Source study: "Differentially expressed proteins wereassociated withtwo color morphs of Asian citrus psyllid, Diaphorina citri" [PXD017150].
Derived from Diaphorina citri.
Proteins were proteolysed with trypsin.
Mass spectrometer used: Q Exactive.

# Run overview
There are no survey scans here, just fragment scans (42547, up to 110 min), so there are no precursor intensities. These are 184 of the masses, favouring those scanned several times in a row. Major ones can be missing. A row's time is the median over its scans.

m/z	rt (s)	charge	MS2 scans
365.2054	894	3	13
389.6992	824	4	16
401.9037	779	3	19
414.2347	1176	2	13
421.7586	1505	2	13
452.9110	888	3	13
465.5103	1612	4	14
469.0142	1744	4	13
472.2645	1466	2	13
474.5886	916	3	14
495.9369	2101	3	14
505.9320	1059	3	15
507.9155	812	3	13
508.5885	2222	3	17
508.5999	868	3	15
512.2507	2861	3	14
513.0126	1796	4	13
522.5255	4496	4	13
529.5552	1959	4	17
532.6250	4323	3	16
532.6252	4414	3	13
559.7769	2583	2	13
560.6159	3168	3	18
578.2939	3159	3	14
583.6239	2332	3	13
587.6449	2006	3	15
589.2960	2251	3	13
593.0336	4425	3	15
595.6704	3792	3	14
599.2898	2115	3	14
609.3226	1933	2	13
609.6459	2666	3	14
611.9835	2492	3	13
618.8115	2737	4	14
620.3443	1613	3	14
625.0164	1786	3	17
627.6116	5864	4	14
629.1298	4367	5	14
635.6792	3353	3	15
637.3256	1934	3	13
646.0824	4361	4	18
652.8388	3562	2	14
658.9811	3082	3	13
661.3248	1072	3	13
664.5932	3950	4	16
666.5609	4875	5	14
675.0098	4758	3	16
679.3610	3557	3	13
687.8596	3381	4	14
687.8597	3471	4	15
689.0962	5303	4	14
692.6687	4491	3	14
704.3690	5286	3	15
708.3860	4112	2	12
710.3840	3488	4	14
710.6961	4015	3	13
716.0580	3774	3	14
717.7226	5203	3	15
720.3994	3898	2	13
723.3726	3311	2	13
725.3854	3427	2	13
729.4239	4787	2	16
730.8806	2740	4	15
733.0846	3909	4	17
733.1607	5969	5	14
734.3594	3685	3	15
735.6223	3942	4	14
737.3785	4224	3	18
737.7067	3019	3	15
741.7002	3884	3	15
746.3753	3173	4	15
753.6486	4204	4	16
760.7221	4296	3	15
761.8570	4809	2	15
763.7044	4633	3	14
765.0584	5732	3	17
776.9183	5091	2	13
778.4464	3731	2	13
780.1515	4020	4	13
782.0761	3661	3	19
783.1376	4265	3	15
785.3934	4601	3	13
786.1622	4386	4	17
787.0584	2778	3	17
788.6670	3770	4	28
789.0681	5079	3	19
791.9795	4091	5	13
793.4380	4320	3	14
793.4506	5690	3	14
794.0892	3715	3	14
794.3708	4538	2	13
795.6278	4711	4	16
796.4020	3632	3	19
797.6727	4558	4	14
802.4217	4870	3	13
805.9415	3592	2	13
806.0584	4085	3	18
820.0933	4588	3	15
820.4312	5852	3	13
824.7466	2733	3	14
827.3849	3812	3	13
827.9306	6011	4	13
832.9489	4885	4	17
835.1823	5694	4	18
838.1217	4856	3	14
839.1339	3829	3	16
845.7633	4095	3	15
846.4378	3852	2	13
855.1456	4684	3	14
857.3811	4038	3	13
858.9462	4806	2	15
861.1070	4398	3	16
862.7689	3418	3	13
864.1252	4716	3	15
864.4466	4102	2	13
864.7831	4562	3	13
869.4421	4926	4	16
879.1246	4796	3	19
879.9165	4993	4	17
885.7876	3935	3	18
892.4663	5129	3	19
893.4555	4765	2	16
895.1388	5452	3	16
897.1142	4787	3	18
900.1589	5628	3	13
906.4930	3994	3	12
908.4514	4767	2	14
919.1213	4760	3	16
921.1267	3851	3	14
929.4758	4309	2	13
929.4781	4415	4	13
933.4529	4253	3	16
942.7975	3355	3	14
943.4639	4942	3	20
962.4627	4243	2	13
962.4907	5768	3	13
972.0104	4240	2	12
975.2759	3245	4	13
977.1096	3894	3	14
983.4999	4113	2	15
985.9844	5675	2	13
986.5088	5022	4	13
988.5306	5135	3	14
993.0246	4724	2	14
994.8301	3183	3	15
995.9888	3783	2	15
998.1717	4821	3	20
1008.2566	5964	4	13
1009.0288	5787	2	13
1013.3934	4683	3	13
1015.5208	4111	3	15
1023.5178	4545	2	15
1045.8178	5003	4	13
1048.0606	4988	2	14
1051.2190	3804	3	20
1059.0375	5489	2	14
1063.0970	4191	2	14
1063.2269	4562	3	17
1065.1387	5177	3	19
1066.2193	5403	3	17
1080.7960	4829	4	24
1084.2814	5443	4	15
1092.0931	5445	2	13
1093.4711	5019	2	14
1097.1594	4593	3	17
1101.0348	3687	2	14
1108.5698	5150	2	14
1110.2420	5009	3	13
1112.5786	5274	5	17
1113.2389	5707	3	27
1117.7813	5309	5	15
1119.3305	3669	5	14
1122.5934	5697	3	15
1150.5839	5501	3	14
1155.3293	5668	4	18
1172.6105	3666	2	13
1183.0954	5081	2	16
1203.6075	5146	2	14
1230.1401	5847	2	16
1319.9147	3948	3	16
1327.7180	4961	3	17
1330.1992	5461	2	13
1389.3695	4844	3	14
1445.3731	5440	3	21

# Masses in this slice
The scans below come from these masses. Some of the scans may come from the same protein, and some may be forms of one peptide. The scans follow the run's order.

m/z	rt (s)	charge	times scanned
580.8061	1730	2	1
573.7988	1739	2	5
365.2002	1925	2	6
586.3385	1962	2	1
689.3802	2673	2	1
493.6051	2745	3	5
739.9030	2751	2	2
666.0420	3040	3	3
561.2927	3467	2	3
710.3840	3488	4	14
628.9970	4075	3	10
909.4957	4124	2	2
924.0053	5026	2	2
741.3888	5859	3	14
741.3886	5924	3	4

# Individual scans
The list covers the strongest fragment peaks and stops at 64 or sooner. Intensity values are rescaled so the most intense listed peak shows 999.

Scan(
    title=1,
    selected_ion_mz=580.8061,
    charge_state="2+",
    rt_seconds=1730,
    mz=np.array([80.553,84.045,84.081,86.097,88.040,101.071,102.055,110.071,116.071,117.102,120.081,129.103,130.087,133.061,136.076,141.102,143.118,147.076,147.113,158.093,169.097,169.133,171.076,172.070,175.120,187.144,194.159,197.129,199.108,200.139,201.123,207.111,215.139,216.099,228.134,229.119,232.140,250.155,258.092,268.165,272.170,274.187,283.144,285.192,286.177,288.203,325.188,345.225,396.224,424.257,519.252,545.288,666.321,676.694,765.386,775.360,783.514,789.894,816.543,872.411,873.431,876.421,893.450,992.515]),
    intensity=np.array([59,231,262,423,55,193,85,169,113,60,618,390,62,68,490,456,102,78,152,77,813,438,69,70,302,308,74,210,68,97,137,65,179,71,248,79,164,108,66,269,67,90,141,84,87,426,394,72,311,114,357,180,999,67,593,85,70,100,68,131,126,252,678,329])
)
Assignments: none
Ranked matches: unknown

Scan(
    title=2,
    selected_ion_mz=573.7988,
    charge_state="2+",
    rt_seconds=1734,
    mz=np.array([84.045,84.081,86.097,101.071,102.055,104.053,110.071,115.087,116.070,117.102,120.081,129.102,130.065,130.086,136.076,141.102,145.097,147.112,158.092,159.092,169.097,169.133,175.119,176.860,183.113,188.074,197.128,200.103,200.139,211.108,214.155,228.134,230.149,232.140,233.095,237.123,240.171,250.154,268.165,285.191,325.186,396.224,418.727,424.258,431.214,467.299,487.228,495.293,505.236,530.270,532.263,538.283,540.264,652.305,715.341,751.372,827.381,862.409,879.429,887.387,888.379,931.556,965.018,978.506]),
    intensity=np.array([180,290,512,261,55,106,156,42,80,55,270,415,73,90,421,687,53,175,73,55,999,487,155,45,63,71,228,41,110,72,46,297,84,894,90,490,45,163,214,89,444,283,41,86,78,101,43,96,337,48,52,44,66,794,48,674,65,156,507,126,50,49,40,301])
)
Assignments:
84.045	imm. Q-NH3
101.071	imm. Q
120.081	imm. F
141.102	a2
158.092	y1-NH3
169.097	b2
169.133	internal PV-CO
175.119	y1
197.128	internal PV
200.139	internal VQ-CO
228.134	internal VQ
232.140	y2
240.171	a3
250.154	b3-H2O
268.165	b3
325.186	internal PVQ
396.224	b4
424.258	internal PVQV
431.214	y8-H2O(2+)
467.299	a5
487.228	y5-H2O
495.293	b5
505.236	y5
538.283	y10(2+)
652.305	y6
751.372	y7
862.409	y8-NH3
879.429	y8
978.506	y9
Ranked matches:
* APVQVFGTDGR (very strong, 99%)
Source protein: Oligomycin sensitivity conferral protein (LOC103507387, A0A1S4E9B2)

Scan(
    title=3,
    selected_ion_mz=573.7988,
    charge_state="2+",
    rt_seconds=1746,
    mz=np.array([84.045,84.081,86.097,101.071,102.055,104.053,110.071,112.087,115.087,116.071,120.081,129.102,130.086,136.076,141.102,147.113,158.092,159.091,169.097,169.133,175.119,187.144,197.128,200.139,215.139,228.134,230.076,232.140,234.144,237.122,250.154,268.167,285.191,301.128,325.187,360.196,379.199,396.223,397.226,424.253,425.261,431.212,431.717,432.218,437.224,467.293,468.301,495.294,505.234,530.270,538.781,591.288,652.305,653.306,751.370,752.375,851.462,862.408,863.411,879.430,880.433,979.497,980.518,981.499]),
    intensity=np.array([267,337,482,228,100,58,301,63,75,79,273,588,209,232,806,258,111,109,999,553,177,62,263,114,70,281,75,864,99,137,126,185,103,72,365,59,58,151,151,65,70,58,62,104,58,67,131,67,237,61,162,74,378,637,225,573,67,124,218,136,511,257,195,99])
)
Same precursor as scan 2 and at about the same time. The peaks in common include that scan's b4, b5, y1, y2, y5, y6, y7 and y8.
Assignments:
84.045	imm. Q-NH3
101.071	imm. Q
112.087	imm. R-NH3
120.081	imm. F
141.102	a2
158.092	y1-NH3
169.097	b2
175.119	y1
232.140	y2
250.154	b3-H2O
268.167	b3
325.187	internal PVQ
379.199	b4-NH3
396.223	b4
424.253	internal PVQV
431.212	y8-H2O(2+)
431.717	y8-H2O(2+)+i
495.294	b5
505.234	y5
652.305	y6
751.370	y7
862.408	y8-NH3
879.430	y8
Ranked matches:
* APVQVFGTDGR (very strong, 99%)
Source protein: Oligomycin sensitivity conferral protein (LOC103507387, A0A1S4E9B2)

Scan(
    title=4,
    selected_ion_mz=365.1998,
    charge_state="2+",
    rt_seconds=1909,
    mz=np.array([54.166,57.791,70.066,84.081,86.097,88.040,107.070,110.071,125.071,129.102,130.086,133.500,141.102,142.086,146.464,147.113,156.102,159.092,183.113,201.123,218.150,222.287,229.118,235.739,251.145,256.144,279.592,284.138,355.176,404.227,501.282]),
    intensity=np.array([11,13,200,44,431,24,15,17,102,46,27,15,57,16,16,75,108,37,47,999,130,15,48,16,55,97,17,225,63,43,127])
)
Assignments: none
Ranked matches: not identified

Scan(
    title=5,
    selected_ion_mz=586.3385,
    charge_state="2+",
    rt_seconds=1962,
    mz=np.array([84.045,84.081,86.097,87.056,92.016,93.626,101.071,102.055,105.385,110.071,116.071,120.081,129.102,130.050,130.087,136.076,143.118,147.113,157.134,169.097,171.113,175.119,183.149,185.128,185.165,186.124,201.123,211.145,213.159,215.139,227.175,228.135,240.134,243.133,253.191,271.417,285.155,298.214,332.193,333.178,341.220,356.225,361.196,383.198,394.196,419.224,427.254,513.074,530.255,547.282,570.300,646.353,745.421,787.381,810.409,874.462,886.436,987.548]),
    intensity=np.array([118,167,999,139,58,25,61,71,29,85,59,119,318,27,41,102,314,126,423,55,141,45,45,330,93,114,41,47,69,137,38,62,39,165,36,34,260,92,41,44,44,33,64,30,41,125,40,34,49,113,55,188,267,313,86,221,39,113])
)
Assignments:
84.045	imm. E-H2O
84.081	imm. K-NH3
86.097	imm. L/I
101.071	imm. Q
102.055	imm. E
129.102	y1-H2O
130.087	y1-NH3
147.113	y1
157.134	a2
185.128	b2
215.139	internal LE-CO
227.175	internal LL
228.135	internal VQ
243.133	internal LE
298.214	b3
332.193	y3
419.224	y4
427.254	b4
530.255	y5-NH3
547.282	y5
646.353	y6
745.421	y7
874.462	y8
987.548	y9
Ranked matches:
* ALLEVVQSGQK (very strong, 99%)
Source protein: Proteasome subunit alpha type-7-1 (LOC103509367, A0A1S3D183)

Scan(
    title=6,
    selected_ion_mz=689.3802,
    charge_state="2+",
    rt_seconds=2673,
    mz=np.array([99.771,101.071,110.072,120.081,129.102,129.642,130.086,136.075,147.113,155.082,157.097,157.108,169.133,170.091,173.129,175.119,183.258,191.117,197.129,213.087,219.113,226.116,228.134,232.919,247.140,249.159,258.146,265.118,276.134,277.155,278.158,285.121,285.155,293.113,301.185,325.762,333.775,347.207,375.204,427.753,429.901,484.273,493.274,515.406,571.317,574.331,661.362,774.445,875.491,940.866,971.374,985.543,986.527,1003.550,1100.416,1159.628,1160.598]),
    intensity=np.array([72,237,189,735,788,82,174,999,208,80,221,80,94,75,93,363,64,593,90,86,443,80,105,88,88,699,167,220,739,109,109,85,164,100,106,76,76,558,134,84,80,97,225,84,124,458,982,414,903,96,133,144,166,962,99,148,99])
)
Assignments:
101.071	imm. Q
120.081	imm. F
129.102	internal GV-CO
157.097	internal GV
157.108	y1-H2O
175.119	y1
191.117	a2
219.113	b2
228.134	internal VQ
258.146	internal LSG
276.134	b3
285.155	internal GVQ
347.207	a4
375.204	b4
493.274	y10-H2O(2+)
571.317	y12-H2O(2+)
574.331	y6
661.362	y7
774.445	y8
875.491	y9
985.543	y10-H2O
986.527	y10-NH3
1003.550	y10
Ranked matches:
* AFGVQTLSGTGALR (very strong, 99%)
Source protein: aspartate transaminase (LOC103512360, A0A3Q0IZJ4)

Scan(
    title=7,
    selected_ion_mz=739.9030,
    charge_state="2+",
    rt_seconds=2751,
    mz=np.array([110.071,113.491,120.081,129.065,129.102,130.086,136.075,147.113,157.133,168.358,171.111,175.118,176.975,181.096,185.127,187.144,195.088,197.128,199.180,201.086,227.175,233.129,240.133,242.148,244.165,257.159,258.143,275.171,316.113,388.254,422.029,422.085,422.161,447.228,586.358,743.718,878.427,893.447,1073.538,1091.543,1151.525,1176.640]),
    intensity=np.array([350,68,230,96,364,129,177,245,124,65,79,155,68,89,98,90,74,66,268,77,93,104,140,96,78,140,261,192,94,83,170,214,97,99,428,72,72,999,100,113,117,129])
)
Assignments:
120.081	imm. F
129.102	y1-H2O
130.086	y1-NH3
147.113	y1
242.148	internal IQ
257.159	y2-H2O
258.143	y2-NH3
275.171	y2
388.254	y3
447.228	b7(2+)
586.358	y5
893.447	b7
1073.538	b9-H2O
1091.543	b9
Ranked matches:
* FRDFVLDPTIQK (strong, 90%)
Source protein: Oligomycin sensitivity conferral protein (LOC103507387, A0A1S4E9B2)

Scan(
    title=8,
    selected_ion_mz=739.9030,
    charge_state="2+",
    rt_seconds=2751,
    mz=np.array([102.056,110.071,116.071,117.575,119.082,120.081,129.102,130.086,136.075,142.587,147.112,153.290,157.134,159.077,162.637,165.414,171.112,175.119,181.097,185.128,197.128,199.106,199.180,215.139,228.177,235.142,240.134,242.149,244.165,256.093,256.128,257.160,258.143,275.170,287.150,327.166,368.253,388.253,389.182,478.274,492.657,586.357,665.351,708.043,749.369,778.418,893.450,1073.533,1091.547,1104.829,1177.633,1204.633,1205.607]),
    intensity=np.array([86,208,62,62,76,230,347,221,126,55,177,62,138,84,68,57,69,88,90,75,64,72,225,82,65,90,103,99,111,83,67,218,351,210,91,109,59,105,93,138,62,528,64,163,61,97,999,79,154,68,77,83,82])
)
The same precursor as scan 7 and at about the same time. Recurring here: that scan's b7, b9, y1, y2, y3 and y5.
Assignments:
120.081	imm. F
129.102	y1-H2O
130.086	y1-NH3
147.112	y1
171.112	internal PT-CO
181.097	internal PT-H2O
197.128	internal TI-H2O
199.106	internal PT
215.139	internal TI
242.149	internal IQ
257.160	y2-H2O
258.143	y2-NH3
275.170	y2
287.150	b2-NH3
388.253	y3
586.357	y5
778.418	b6
893.450	b7
1073.533	b9-H2O
1091.547	b9
1204.633	b10
Ranked matches:
* FRDFVLDPTIQK (very strong, 99%)
Source protein: Oligomycin sensitivity conferral protein (LOC103507387, A0A1S4E9B2)

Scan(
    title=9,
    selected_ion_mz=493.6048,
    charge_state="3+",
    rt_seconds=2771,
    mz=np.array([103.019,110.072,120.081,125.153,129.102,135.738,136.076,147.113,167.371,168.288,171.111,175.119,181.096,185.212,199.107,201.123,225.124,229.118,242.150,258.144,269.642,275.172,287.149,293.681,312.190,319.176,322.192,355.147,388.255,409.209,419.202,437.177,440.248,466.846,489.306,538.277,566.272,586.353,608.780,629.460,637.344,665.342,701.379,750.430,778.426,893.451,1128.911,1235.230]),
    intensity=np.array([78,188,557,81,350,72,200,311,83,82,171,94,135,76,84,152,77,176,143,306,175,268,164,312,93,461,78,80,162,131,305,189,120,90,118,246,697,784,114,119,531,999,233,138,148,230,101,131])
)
Same neutral mass as scan 7, at another charge and at about the same time. The peaks in common include scan 7's b7, y1, y2, y3 and y5.
Assignments:
120.081	imm. F
129.102	y1-H2O
147.113	y1
171.111	internal PT-CO
181.096	internal PT-H2O
199.107	internal PT
201.123	internal LD-CO
229.118	internal LD
242.150	internal IQ
258.144	y2-NH3
275.172	y2
287.149	b2-NH3
293.681	y5(2+)
312.190	internal PTI
388.255	y3
419.202	b3
440.248	internal PTIQ
489.306	y4
538.277	a4
566.272	b4
586.353	y5
637.344	a5
665.342	b5
701.379	y6
750.430	a6
778.426	b6
893.451	b7
Ranked matches:
* FRDFVLDPTIQK (very strong, 99%)
Source protein: Oligomycin sensitivity conferral protein (LOC103507387, A0A1S4E9B2)

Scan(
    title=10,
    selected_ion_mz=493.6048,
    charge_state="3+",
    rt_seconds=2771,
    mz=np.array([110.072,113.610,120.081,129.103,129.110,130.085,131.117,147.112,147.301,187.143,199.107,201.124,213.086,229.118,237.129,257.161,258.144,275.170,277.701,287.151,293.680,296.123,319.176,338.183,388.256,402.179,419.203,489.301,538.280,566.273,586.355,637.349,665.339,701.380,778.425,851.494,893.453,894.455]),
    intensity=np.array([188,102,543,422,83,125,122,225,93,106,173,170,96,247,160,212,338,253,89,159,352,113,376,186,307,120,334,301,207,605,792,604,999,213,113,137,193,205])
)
The same precursor as scan 9 and at about the same time. Recurring here: that scan's b7, y1, y2, y3, y4, y5, y5(2+) and y6.
Assignments:
120.081	imm. F
129.103	y1-H2O
130.085	y1-NH3
147.112	y1
199.107	internal PT
201.124	internal LD-CO
213.086	internal DP
229.118	internal LD
257.161	y2-H2O
258.144	y2-NH3
275.170	y2
287.151	b2-NH3
293.680	y5(2+)
388.256	y3
402.179	b3-NH3
419.203	b3
489.301	y4
538.280	a4
566.273	b4
586.355	y5
665.339	b5
701.380	y6
778.425	b6
893.453	b7
894.455	b7+i
Ranked matches:
* FRDFVLDPTIQK (very strong, 99%)
Source protein: Oligomycin sensitivity conferral protein (LOC103507387, A0A1S4E9B2)

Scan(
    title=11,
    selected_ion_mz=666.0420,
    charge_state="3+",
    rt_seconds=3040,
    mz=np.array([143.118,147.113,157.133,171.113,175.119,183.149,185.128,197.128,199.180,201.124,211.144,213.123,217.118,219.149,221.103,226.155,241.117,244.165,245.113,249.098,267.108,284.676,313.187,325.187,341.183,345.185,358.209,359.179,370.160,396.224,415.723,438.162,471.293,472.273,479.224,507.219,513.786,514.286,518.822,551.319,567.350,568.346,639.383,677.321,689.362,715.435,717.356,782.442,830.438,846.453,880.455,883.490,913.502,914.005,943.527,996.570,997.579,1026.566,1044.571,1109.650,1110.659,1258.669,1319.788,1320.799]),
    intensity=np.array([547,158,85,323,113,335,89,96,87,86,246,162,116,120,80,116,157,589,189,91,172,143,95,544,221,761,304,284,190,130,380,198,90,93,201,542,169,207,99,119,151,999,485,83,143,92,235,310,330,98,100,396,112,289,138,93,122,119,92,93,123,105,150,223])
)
Assignments: none
Ranked matches: no confident match

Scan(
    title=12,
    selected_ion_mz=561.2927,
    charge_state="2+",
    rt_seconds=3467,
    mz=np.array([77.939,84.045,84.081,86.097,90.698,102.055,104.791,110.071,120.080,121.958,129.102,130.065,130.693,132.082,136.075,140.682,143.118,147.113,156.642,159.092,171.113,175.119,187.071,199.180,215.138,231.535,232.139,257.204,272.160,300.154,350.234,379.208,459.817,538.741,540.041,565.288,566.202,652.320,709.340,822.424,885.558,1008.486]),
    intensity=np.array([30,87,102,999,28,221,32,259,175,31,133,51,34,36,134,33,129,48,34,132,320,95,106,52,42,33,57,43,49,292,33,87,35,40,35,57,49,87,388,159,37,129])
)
Assignments:
84.045	imm. E-H2O
86.097	imm. L/I
102.055	imm. E
120.080	imm. F
143.118	a2
159.092	imm. W
171.113	b2
175.119	y1
187.071	internal GE
232.139	y2
272.160	a3
300.154	b3
379.208	y3
565.288	y4
652.320	y5
709.340	y6
822.424	y7
1008.486	y9
Ranked matches:
* LGELGSWFGR (very strong, 99%)
Source protein: ATP synthase subunit f, mitochondrial (LOC103511755, A0A3Q0J3B7)

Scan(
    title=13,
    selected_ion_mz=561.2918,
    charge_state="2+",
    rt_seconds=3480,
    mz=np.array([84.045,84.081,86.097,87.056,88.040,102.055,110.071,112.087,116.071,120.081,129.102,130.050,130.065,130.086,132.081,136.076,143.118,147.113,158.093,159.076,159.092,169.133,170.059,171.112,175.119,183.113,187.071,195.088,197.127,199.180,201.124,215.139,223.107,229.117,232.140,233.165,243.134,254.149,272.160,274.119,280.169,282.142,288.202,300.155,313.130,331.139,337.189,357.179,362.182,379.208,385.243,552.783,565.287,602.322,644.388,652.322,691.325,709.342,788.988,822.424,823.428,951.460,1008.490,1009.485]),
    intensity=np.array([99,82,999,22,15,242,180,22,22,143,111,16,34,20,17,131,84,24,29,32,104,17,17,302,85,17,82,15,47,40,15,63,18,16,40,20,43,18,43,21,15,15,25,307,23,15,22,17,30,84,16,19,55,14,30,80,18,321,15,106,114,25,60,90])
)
Same precursor as scan 12 and at about the same time. Shared peaks include scan 12's y1, y2, y3, y4, y5, y6, y7 and y9.
Assignments:
84.045	imm. E-H2O
86.097	imm. L/I
102.055	imm. E
112.087	imm. R-NH3
120.081	imm. F
143.118	a2
158.093	y1-NH3
159.076	internal GE-CO
159.092	imm. W
171.112	b2
175.119	y1
187.071	internal GE
215.139	internal EL-CO
232.140	y2
243.134	internal EL
272.160	a3
274.119	internal SW
282.142	b3-H2O
300.155	b3
313.130	internal GSW-H2O
331.139	internal GSW
357.179	internal GELG
362.182	y3-NH3
379.208	y3
565.287	y4
652.322	y5
691.325	y6-H2O
709.342	y6
822.424	y7
951.460	y8
1008.490	y9
Ranked matches:
* LGELGSWFGR (very strong, 99%)
Source protein: ATP synthase subunit f, mitochondrial (LOC103511755, A0A3Q0J3B7)

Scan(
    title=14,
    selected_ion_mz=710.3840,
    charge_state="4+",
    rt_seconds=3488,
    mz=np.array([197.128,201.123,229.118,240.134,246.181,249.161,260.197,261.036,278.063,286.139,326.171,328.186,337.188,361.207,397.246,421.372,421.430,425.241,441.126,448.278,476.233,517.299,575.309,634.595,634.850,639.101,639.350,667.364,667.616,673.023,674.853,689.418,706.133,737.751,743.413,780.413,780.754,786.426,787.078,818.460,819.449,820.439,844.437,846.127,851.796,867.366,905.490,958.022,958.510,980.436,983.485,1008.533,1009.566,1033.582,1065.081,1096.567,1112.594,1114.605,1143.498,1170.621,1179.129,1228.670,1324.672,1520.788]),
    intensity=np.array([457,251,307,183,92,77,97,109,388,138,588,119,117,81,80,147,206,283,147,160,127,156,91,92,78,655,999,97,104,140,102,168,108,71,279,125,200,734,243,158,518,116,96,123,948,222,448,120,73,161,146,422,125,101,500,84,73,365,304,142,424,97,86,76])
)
Assignments:
197.128	internal PV
201.123	internal DL-CO
229.118	internal DL
260.197	y2
286.139	b3
326.171	internal DLP
328.186	internal VEV
425.241	internal DLPV
448.278	y4
517.299	y9(2+)
639.101	y23(4+)
639.350	y23(4+)+i
674.853	y12(2+)
689.418	y6
706.133	prec-NH3(4+)
743.413	y20(3+)
786.426	y21(3+)
818.460	y7
819.449	y22(3+)
844.437	y15(2+)
851.796	y23(3+)
905.490	y8
958.022	y17(2+)
958.510	b18-H2O(2+)
1008.533	y18(2+)
1033.582	y9
1065.081	y19(2+)
1114.605	y20(2+)
1170.621	y21-NH3(2+)
1179.129	y21(2+)
1228.670	y22(2+)
Ranked matches:
* GDLPVEVITARPLEEADKSELQSTLK (very strong, 99%)
Source protein: Oligomycin sensitivity conferral protein (LOC103507387, A0A1S4E9B2)

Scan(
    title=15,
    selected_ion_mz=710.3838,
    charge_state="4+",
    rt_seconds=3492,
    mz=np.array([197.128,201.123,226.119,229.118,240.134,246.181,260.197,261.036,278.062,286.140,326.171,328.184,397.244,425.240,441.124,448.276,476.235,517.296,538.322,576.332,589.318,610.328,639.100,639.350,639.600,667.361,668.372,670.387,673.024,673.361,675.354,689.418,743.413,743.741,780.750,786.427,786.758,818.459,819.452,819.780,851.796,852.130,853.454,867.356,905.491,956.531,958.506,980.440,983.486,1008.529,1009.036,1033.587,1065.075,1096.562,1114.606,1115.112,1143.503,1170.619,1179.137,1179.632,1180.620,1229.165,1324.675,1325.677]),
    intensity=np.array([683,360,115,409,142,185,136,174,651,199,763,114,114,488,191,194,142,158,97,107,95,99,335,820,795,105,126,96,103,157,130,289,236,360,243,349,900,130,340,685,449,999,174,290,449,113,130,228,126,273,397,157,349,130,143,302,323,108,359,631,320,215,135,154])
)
The same precursor as scan 14 and at about the same time. Recurring here: scan 14's y19(2+), y20(2+), y20(3+), y21(2+), y21(3+), y22(3+), y23(3+) and y23(4+).
Assignments:
260.197	y2
286.140	b3
326.171	internal DLP
328.184	internal VEV
425.240	internal DLPV
448.276	y4
517.296	y9(2+)
538.322	internal PVEVI
576.332	y5
610.328	y11(2+)
639.100	y23(4+)
639.350	y23(4+)+i
639.600	y23(4+)+2i
689.418	y6
743.413	y20(3+)
743.741	y20(3+)+i
786.427	y21(3+)
786.758	y21(3+)+i
818.459	y7
819.452	y22(3+)
819.780	y22(3+)+i
851.796	y23(3+)
852.130	y23(3+)+i
905.491	y8
958.506	b18-H2O(2+)
1008.529	y18(2+)
1009.036	y18(2+)+i
1033.587	y9
1065.075	y19(2+)
1114.606	y20(2+)
1115.112	y20(2+)+i
1170.619	y21-NH3(2+)
1179.137	y21(2+)
1179.632	y21(2+)+i
Ranked matches:
* GDLPVEVITARPLEEADKSELQSTLK (very strong, 99%)
Source protein: Oligomycin sensitivity conferral protein (LOC103507387, A0A1S4E9B2)

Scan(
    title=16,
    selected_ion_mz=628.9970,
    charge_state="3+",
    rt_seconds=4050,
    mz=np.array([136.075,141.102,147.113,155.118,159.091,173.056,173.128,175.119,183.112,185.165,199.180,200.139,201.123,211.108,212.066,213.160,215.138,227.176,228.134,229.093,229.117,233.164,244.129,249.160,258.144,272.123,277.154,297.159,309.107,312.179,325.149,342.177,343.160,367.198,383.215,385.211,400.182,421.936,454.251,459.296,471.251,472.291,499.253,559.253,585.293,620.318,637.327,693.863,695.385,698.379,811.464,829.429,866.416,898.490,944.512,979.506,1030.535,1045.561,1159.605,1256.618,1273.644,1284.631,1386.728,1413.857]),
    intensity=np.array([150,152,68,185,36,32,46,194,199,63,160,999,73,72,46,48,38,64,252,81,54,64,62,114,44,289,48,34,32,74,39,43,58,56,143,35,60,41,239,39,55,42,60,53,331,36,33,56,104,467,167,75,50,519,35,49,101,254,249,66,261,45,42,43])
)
Assignments:
173.056	internal DG
173.128	internal SI-CO
175.119	y1
183.112	internal SI-H2O
185.165	internal VI-CO
199.180	internal II-CO
200.139	a2
201.123	internal SI
211.108	b2-NH3
213.160	internal VI
227.176	internal II
228.134	b2
229.093	internal NN
229.117	internal ID
272.123	internal DGV
312.179	y2
325.149	b3-H2O
342.177	internal INN
343.160	b3
383.215	y3
385.211	internal IDGV
400.182	b4
454.251	y4
499.253	b5
585.293	y5
637.327	y11(2+)
693.863	y12(2+)
698.379	y6
811.464	y7
829.429	y15(2+)
898.490	y8
1045.561	y9
1159.605	y10
1256.618	y11-NH3
1273.644	y11
1386.728	y12
Ranked matches:
* NIDGVINNFSIIMAAHR (very strong, 99%)
Source protein: Oligomycin sensitivity conferral protein (LOC103507387, A0A1S4E9B2)

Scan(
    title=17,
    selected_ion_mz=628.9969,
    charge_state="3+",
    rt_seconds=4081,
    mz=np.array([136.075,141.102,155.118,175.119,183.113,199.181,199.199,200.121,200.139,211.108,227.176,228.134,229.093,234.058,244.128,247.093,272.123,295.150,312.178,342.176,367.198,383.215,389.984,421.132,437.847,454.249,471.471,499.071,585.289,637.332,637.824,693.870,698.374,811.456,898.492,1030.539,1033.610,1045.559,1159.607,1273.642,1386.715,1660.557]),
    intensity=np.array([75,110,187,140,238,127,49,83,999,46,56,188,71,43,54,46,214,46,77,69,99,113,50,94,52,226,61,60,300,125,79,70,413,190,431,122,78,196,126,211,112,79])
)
Same precursor as scan 16. The peaks in common include scan 16's y7, y8, y9, y10, y11, y11(2+), y12 and y12(2+).
Assignments:
175.119	y1
199.181	internal II-CO
200.139	a2
211.108	b2-NH3
227.176	internal II
228.134	b2
229.093	internal NN
272.123	internal DGV
295.150	y2-NH3
312.178	y2
342.176	internal INN
383.215	y3
454.249	y4
585.289	y5
637.332	y11(2+)
693.870	y12(2+)
698.374	y6
811.456	y7
898.492	y8
1045.559	y9
1159.607	y10
1273.642	y11
1386.715	y12
Ranked matches:
* NIDGVINNFSIIMAAHR (very strong, 99%)
Source protein: Oligomycin sensitivity conferral protein (LOC103507387, A0A1S4E9B2)

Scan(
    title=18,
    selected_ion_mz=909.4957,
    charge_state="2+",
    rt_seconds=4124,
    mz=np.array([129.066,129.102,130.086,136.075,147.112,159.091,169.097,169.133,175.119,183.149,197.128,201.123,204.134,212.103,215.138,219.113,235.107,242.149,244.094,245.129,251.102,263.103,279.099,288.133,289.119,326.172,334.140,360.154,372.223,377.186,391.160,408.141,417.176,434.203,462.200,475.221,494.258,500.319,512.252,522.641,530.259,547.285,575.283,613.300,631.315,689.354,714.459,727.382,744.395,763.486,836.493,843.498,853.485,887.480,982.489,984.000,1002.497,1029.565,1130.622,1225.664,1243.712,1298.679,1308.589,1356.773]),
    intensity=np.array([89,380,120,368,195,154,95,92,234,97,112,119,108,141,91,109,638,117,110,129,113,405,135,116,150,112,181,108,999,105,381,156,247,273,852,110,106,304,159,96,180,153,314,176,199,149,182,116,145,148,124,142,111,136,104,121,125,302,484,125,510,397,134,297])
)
Assignments:
129.066	internal AG
129.102	y1-H2O
130.086	y1-NH3
147.112	y1
159.091	imm. W
169.097	internal PA
197.128	internal LT-H2O
204.134	y2
215.138	internal LT
219.113	internal FA
235.107	a2
242.149	internal GAI
263.103	b2
288.133	internal TW
334.140	b3
372.223	y4
391.160	b4
417.176	internal TWE
434.203	a5
462.200	b5
500.319	y5
530.259	internal LTWE
547.285	a6
575.283	b6
714.459	y7
843.498	y8
1029.565	y9
1130.622	y10
1243.712	y11
1356.773	y12
Ranked matches:
* DFAGAILTWETLKPAGK (very strong, 99%)
Source protein: alpha-glucosidase (LOC103507138, A0A3Q0IT25)

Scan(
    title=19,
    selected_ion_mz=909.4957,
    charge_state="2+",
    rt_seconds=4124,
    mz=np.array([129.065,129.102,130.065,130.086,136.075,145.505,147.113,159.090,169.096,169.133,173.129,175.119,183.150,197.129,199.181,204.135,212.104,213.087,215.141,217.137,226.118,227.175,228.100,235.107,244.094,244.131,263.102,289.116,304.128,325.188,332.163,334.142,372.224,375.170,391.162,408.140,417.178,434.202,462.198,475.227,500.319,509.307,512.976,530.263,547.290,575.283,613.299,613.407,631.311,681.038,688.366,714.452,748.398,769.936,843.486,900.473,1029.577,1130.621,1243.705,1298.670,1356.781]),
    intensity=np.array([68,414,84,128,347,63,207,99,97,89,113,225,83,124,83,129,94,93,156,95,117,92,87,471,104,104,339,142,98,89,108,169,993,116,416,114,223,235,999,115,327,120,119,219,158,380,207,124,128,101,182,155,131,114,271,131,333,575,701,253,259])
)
Same precursor as scan 18 and at about the same time. The peaks in common include that scan's y4, y5, y7, y8, y9, y10, y11 and y12.
Assignments:
129.065	internal AG
129.102	y1-H2O
130.086	y1-NH3
147.113	y1
159.090	imm. W
169.096	internal PA
197.129	internal LT-H2O
199.181	internal IL-CO
204.135	y2
215.141	internal LT
226.118	internal PAG
227.175	internal IL
235.107	a2
263.102	b2
334.142	b3
372.224	y4
391.162	b4
417.178	internal TWE
434.202	a5
462.198	b5
500.319	y5
530.263	internal LTWE
547.290	a6
575.283	b6
613.407	y6
688.366	b7
714.452	y7
769.936	y15-NH3(2+)
843.486	y8
1029.577	y9
1130.621	y10
1243.705	y11
1356.781	y12
Ranked matches:
* DFAGAILTWETLKPAGK (very strong, 99%)
Source protein: alpha-glucosidase (LOC103507138, A0A3Q0IT25)

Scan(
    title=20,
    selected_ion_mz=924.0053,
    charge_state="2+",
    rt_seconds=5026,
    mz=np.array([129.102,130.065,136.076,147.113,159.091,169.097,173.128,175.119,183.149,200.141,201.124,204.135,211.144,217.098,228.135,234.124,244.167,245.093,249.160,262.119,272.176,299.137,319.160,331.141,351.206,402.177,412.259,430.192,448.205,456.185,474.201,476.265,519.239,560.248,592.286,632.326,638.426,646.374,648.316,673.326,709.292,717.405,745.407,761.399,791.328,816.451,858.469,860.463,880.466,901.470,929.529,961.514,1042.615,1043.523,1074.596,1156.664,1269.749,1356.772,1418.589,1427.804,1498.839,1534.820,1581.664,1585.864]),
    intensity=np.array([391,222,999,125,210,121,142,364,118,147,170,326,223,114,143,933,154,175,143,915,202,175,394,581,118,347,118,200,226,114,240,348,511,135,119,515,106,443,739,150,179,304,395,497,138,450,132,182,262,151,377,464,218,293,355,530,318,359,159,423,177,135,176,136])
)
Assignments:
129.102	y1-H2O
147.113	y1
173.128	internal SI-CO
200.141	internal IN-CO
201.124	internal SI
204.135	y2
228.135	internal IN
234.124	a2
245.093	b2-NH3
262.119	b2
319.160	y3
331.141	b3-H2O
402.177	b4-H2O
412.259	internal NLLA
430.192	y4-H2O
448.205	y4
474.201	b5-NH3
519.239	y5
560.248	b6-H2O
632.326	y6
673.326	b7-H2O
745.407	y7
816.451	y8
858.469	y17-NH3(2+)
929.529	y9
1042.615	y10
1156.664	y11
1269.749	y12
1356.772	y13
1427.804	y14
1498.839	y15
1585.864	y16
Ranked matches:
* NFSAASINLLALLAEN(+0.98)GK (strong, 90%)
Source protein: Oligomycin sensitivity conferral protein (LOC103507387, A0A1S4E9B2)

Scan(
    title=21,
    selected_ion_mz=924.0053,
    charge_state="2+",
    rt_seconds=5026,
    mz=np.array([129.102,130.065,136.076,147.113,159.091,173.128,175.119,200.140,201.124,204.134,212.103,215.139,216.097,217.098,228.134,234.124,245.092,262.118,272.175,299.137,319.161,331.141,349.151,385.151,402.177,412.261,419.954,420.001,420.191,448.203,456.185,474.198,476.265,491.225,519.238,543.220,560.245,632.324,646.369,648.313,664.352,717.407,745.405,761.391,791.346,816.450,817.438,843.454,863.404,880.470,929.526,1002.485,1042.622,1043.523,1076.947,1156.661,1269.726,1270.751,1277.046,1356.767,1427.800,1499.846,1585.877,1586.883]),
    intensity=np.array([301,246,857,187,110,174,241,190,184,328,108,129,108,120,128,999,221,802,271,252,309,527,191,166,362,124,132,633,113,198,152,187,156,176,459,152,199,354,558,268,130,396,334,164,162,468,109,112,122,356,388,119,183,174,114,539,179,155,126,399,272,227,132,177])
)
Same precursor as scan 20 and at about the same time. Recurring here: scan 20's y8, y9, y10, y11, y12, y13, y14 and y16.
Assignments:
129.102	y1-H2O
147.113	y1
173.128	internal SI-CO
200.140	internal IN-CO
201.124	internal SI
204.134	y2
228.134	internal IN
234.124	a2
245.092	b2-NH3
262.118	b2
319.161	y3
331.141	b3-H2O
349.151	b3
402.177	b4-H2O
420.191	b4
448.203	y4
474.198	b5-NH3
491.225	b5
519.238	y5
560.245	b6-H2O
632.324	y6
745.405	y7
816.450	y8
929.526	y9
1042.622	y10
1156.661	y11
1269.726	y12
1356.767	y13
1427.800	y14
1585.877	y16
1586.883	y16+i
Ranked matches:
* NFSAASINLLALLAEN(+0.98)GK (strong, 90%)
Source protein: Oligomycin sensitivity conferral protein (LOC103507387, A0A1S4E9B2)

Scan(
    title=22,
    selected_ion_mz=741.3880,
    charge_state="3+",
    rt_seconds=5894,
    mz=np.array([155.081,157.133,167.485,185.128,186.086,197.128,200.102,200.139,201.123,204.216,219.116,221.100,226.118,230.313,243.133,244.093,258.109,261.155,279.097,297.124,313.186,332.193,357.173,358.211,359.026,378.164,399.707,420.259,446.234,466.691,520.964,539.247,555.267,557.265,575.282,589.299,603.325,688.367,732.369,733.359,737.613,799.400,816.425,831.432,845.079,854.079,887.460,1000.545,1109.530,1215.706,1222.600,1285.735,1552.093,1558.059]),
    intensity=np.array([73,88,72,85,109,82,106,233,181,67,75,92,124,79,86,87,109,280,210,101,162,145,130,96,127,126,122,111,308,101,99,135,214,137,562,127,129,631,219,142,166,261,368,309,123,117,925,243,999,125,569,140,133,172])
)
Assignments: none
Ranked matches: unknown

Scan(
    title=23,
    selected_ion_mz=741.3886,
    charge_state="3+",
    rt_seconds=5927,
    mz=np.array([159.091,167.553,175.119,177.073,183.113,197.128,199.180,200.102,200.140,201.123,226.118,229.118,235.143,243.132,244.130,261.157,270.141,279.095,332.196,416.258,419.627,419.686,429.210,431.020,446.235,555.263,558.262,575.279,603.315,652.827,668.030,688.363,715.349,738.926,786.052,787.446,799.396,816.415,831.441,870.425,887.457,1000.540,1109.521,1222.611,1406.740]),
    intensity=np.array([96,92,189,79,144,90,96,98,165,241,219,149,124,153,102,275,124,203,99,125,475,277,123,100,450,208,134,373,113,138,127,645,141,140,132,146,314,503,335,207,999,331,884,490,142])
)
Assignments: none
Ranked matches: unknown

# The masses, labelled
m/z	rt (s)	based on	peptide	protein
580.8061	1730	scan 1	unlabelled	-
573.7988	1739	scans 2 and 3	APVQVFGTDGR	Oligomycin sensitivity conferral protein (A0A1S4E9B2)
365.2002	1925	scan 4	unlabelled	-
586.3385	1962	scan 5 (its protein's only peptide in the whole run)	ALLEVVQSGQK	Proteasome subunit alpha type-7-1 (A0A1S3D183) (rests on one peptide)
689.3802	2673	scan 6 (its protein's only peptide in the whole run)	AFGVQTLSGTGALR	aspartate transaminase (A0A3Q0IZJ4) (rests on one peptide)
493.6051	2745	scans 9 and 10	FRDFVLDPTIQK	Oligomycin sensitivity conferral protein (A0A1S4E9B2)
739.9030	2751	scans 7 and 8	FRDFVLDPTIQK	Oligomycin sensitivity conferral protein (A0A1S4E9B2)
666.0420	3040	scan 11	unlabelled	-
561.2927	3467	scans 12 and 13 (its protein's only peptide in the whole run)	LGELGSWFGR	ATP synthase subunit f, mitochondrial (A0A3Q0J3B7) (rests on one peptide)
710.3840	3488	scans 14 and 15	GDLPVEVITARPLEEADKSELQSTLK	Oligomycin sensitivity conferral protein (A0A1S4E9B2)
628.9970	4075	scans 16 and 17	NIDGVINNFSIIMAAHR	Oligomycin sensitivity conferral protein (A0A1S4E9B2)
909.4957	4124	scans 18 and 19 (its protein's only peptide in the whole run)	DFAGAILTWETLKPAGK	alpha-glucosidase (A0A3Q0IT25) (rests on one peptide)
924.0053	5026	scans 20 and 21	NFSAASINLLALLAEN(+0.98)GK	Oligomycin sensitivity conferral protein (A0A1S4E9B2)
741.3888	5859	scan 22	unlabelled	-
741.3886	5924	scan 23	unlabelled	-

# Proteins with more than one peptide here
- Scans 2, 3, 7, 8, 9, 10, 14, 15, 16, 17, 20 and 21: 5 peptides of Oligomycin sensitivity conferral protein (LOC103507387, A0A1S4E9B2). These scans cover residues 23-33, 68-79, 94-111 and 114-156 of its 207 residues.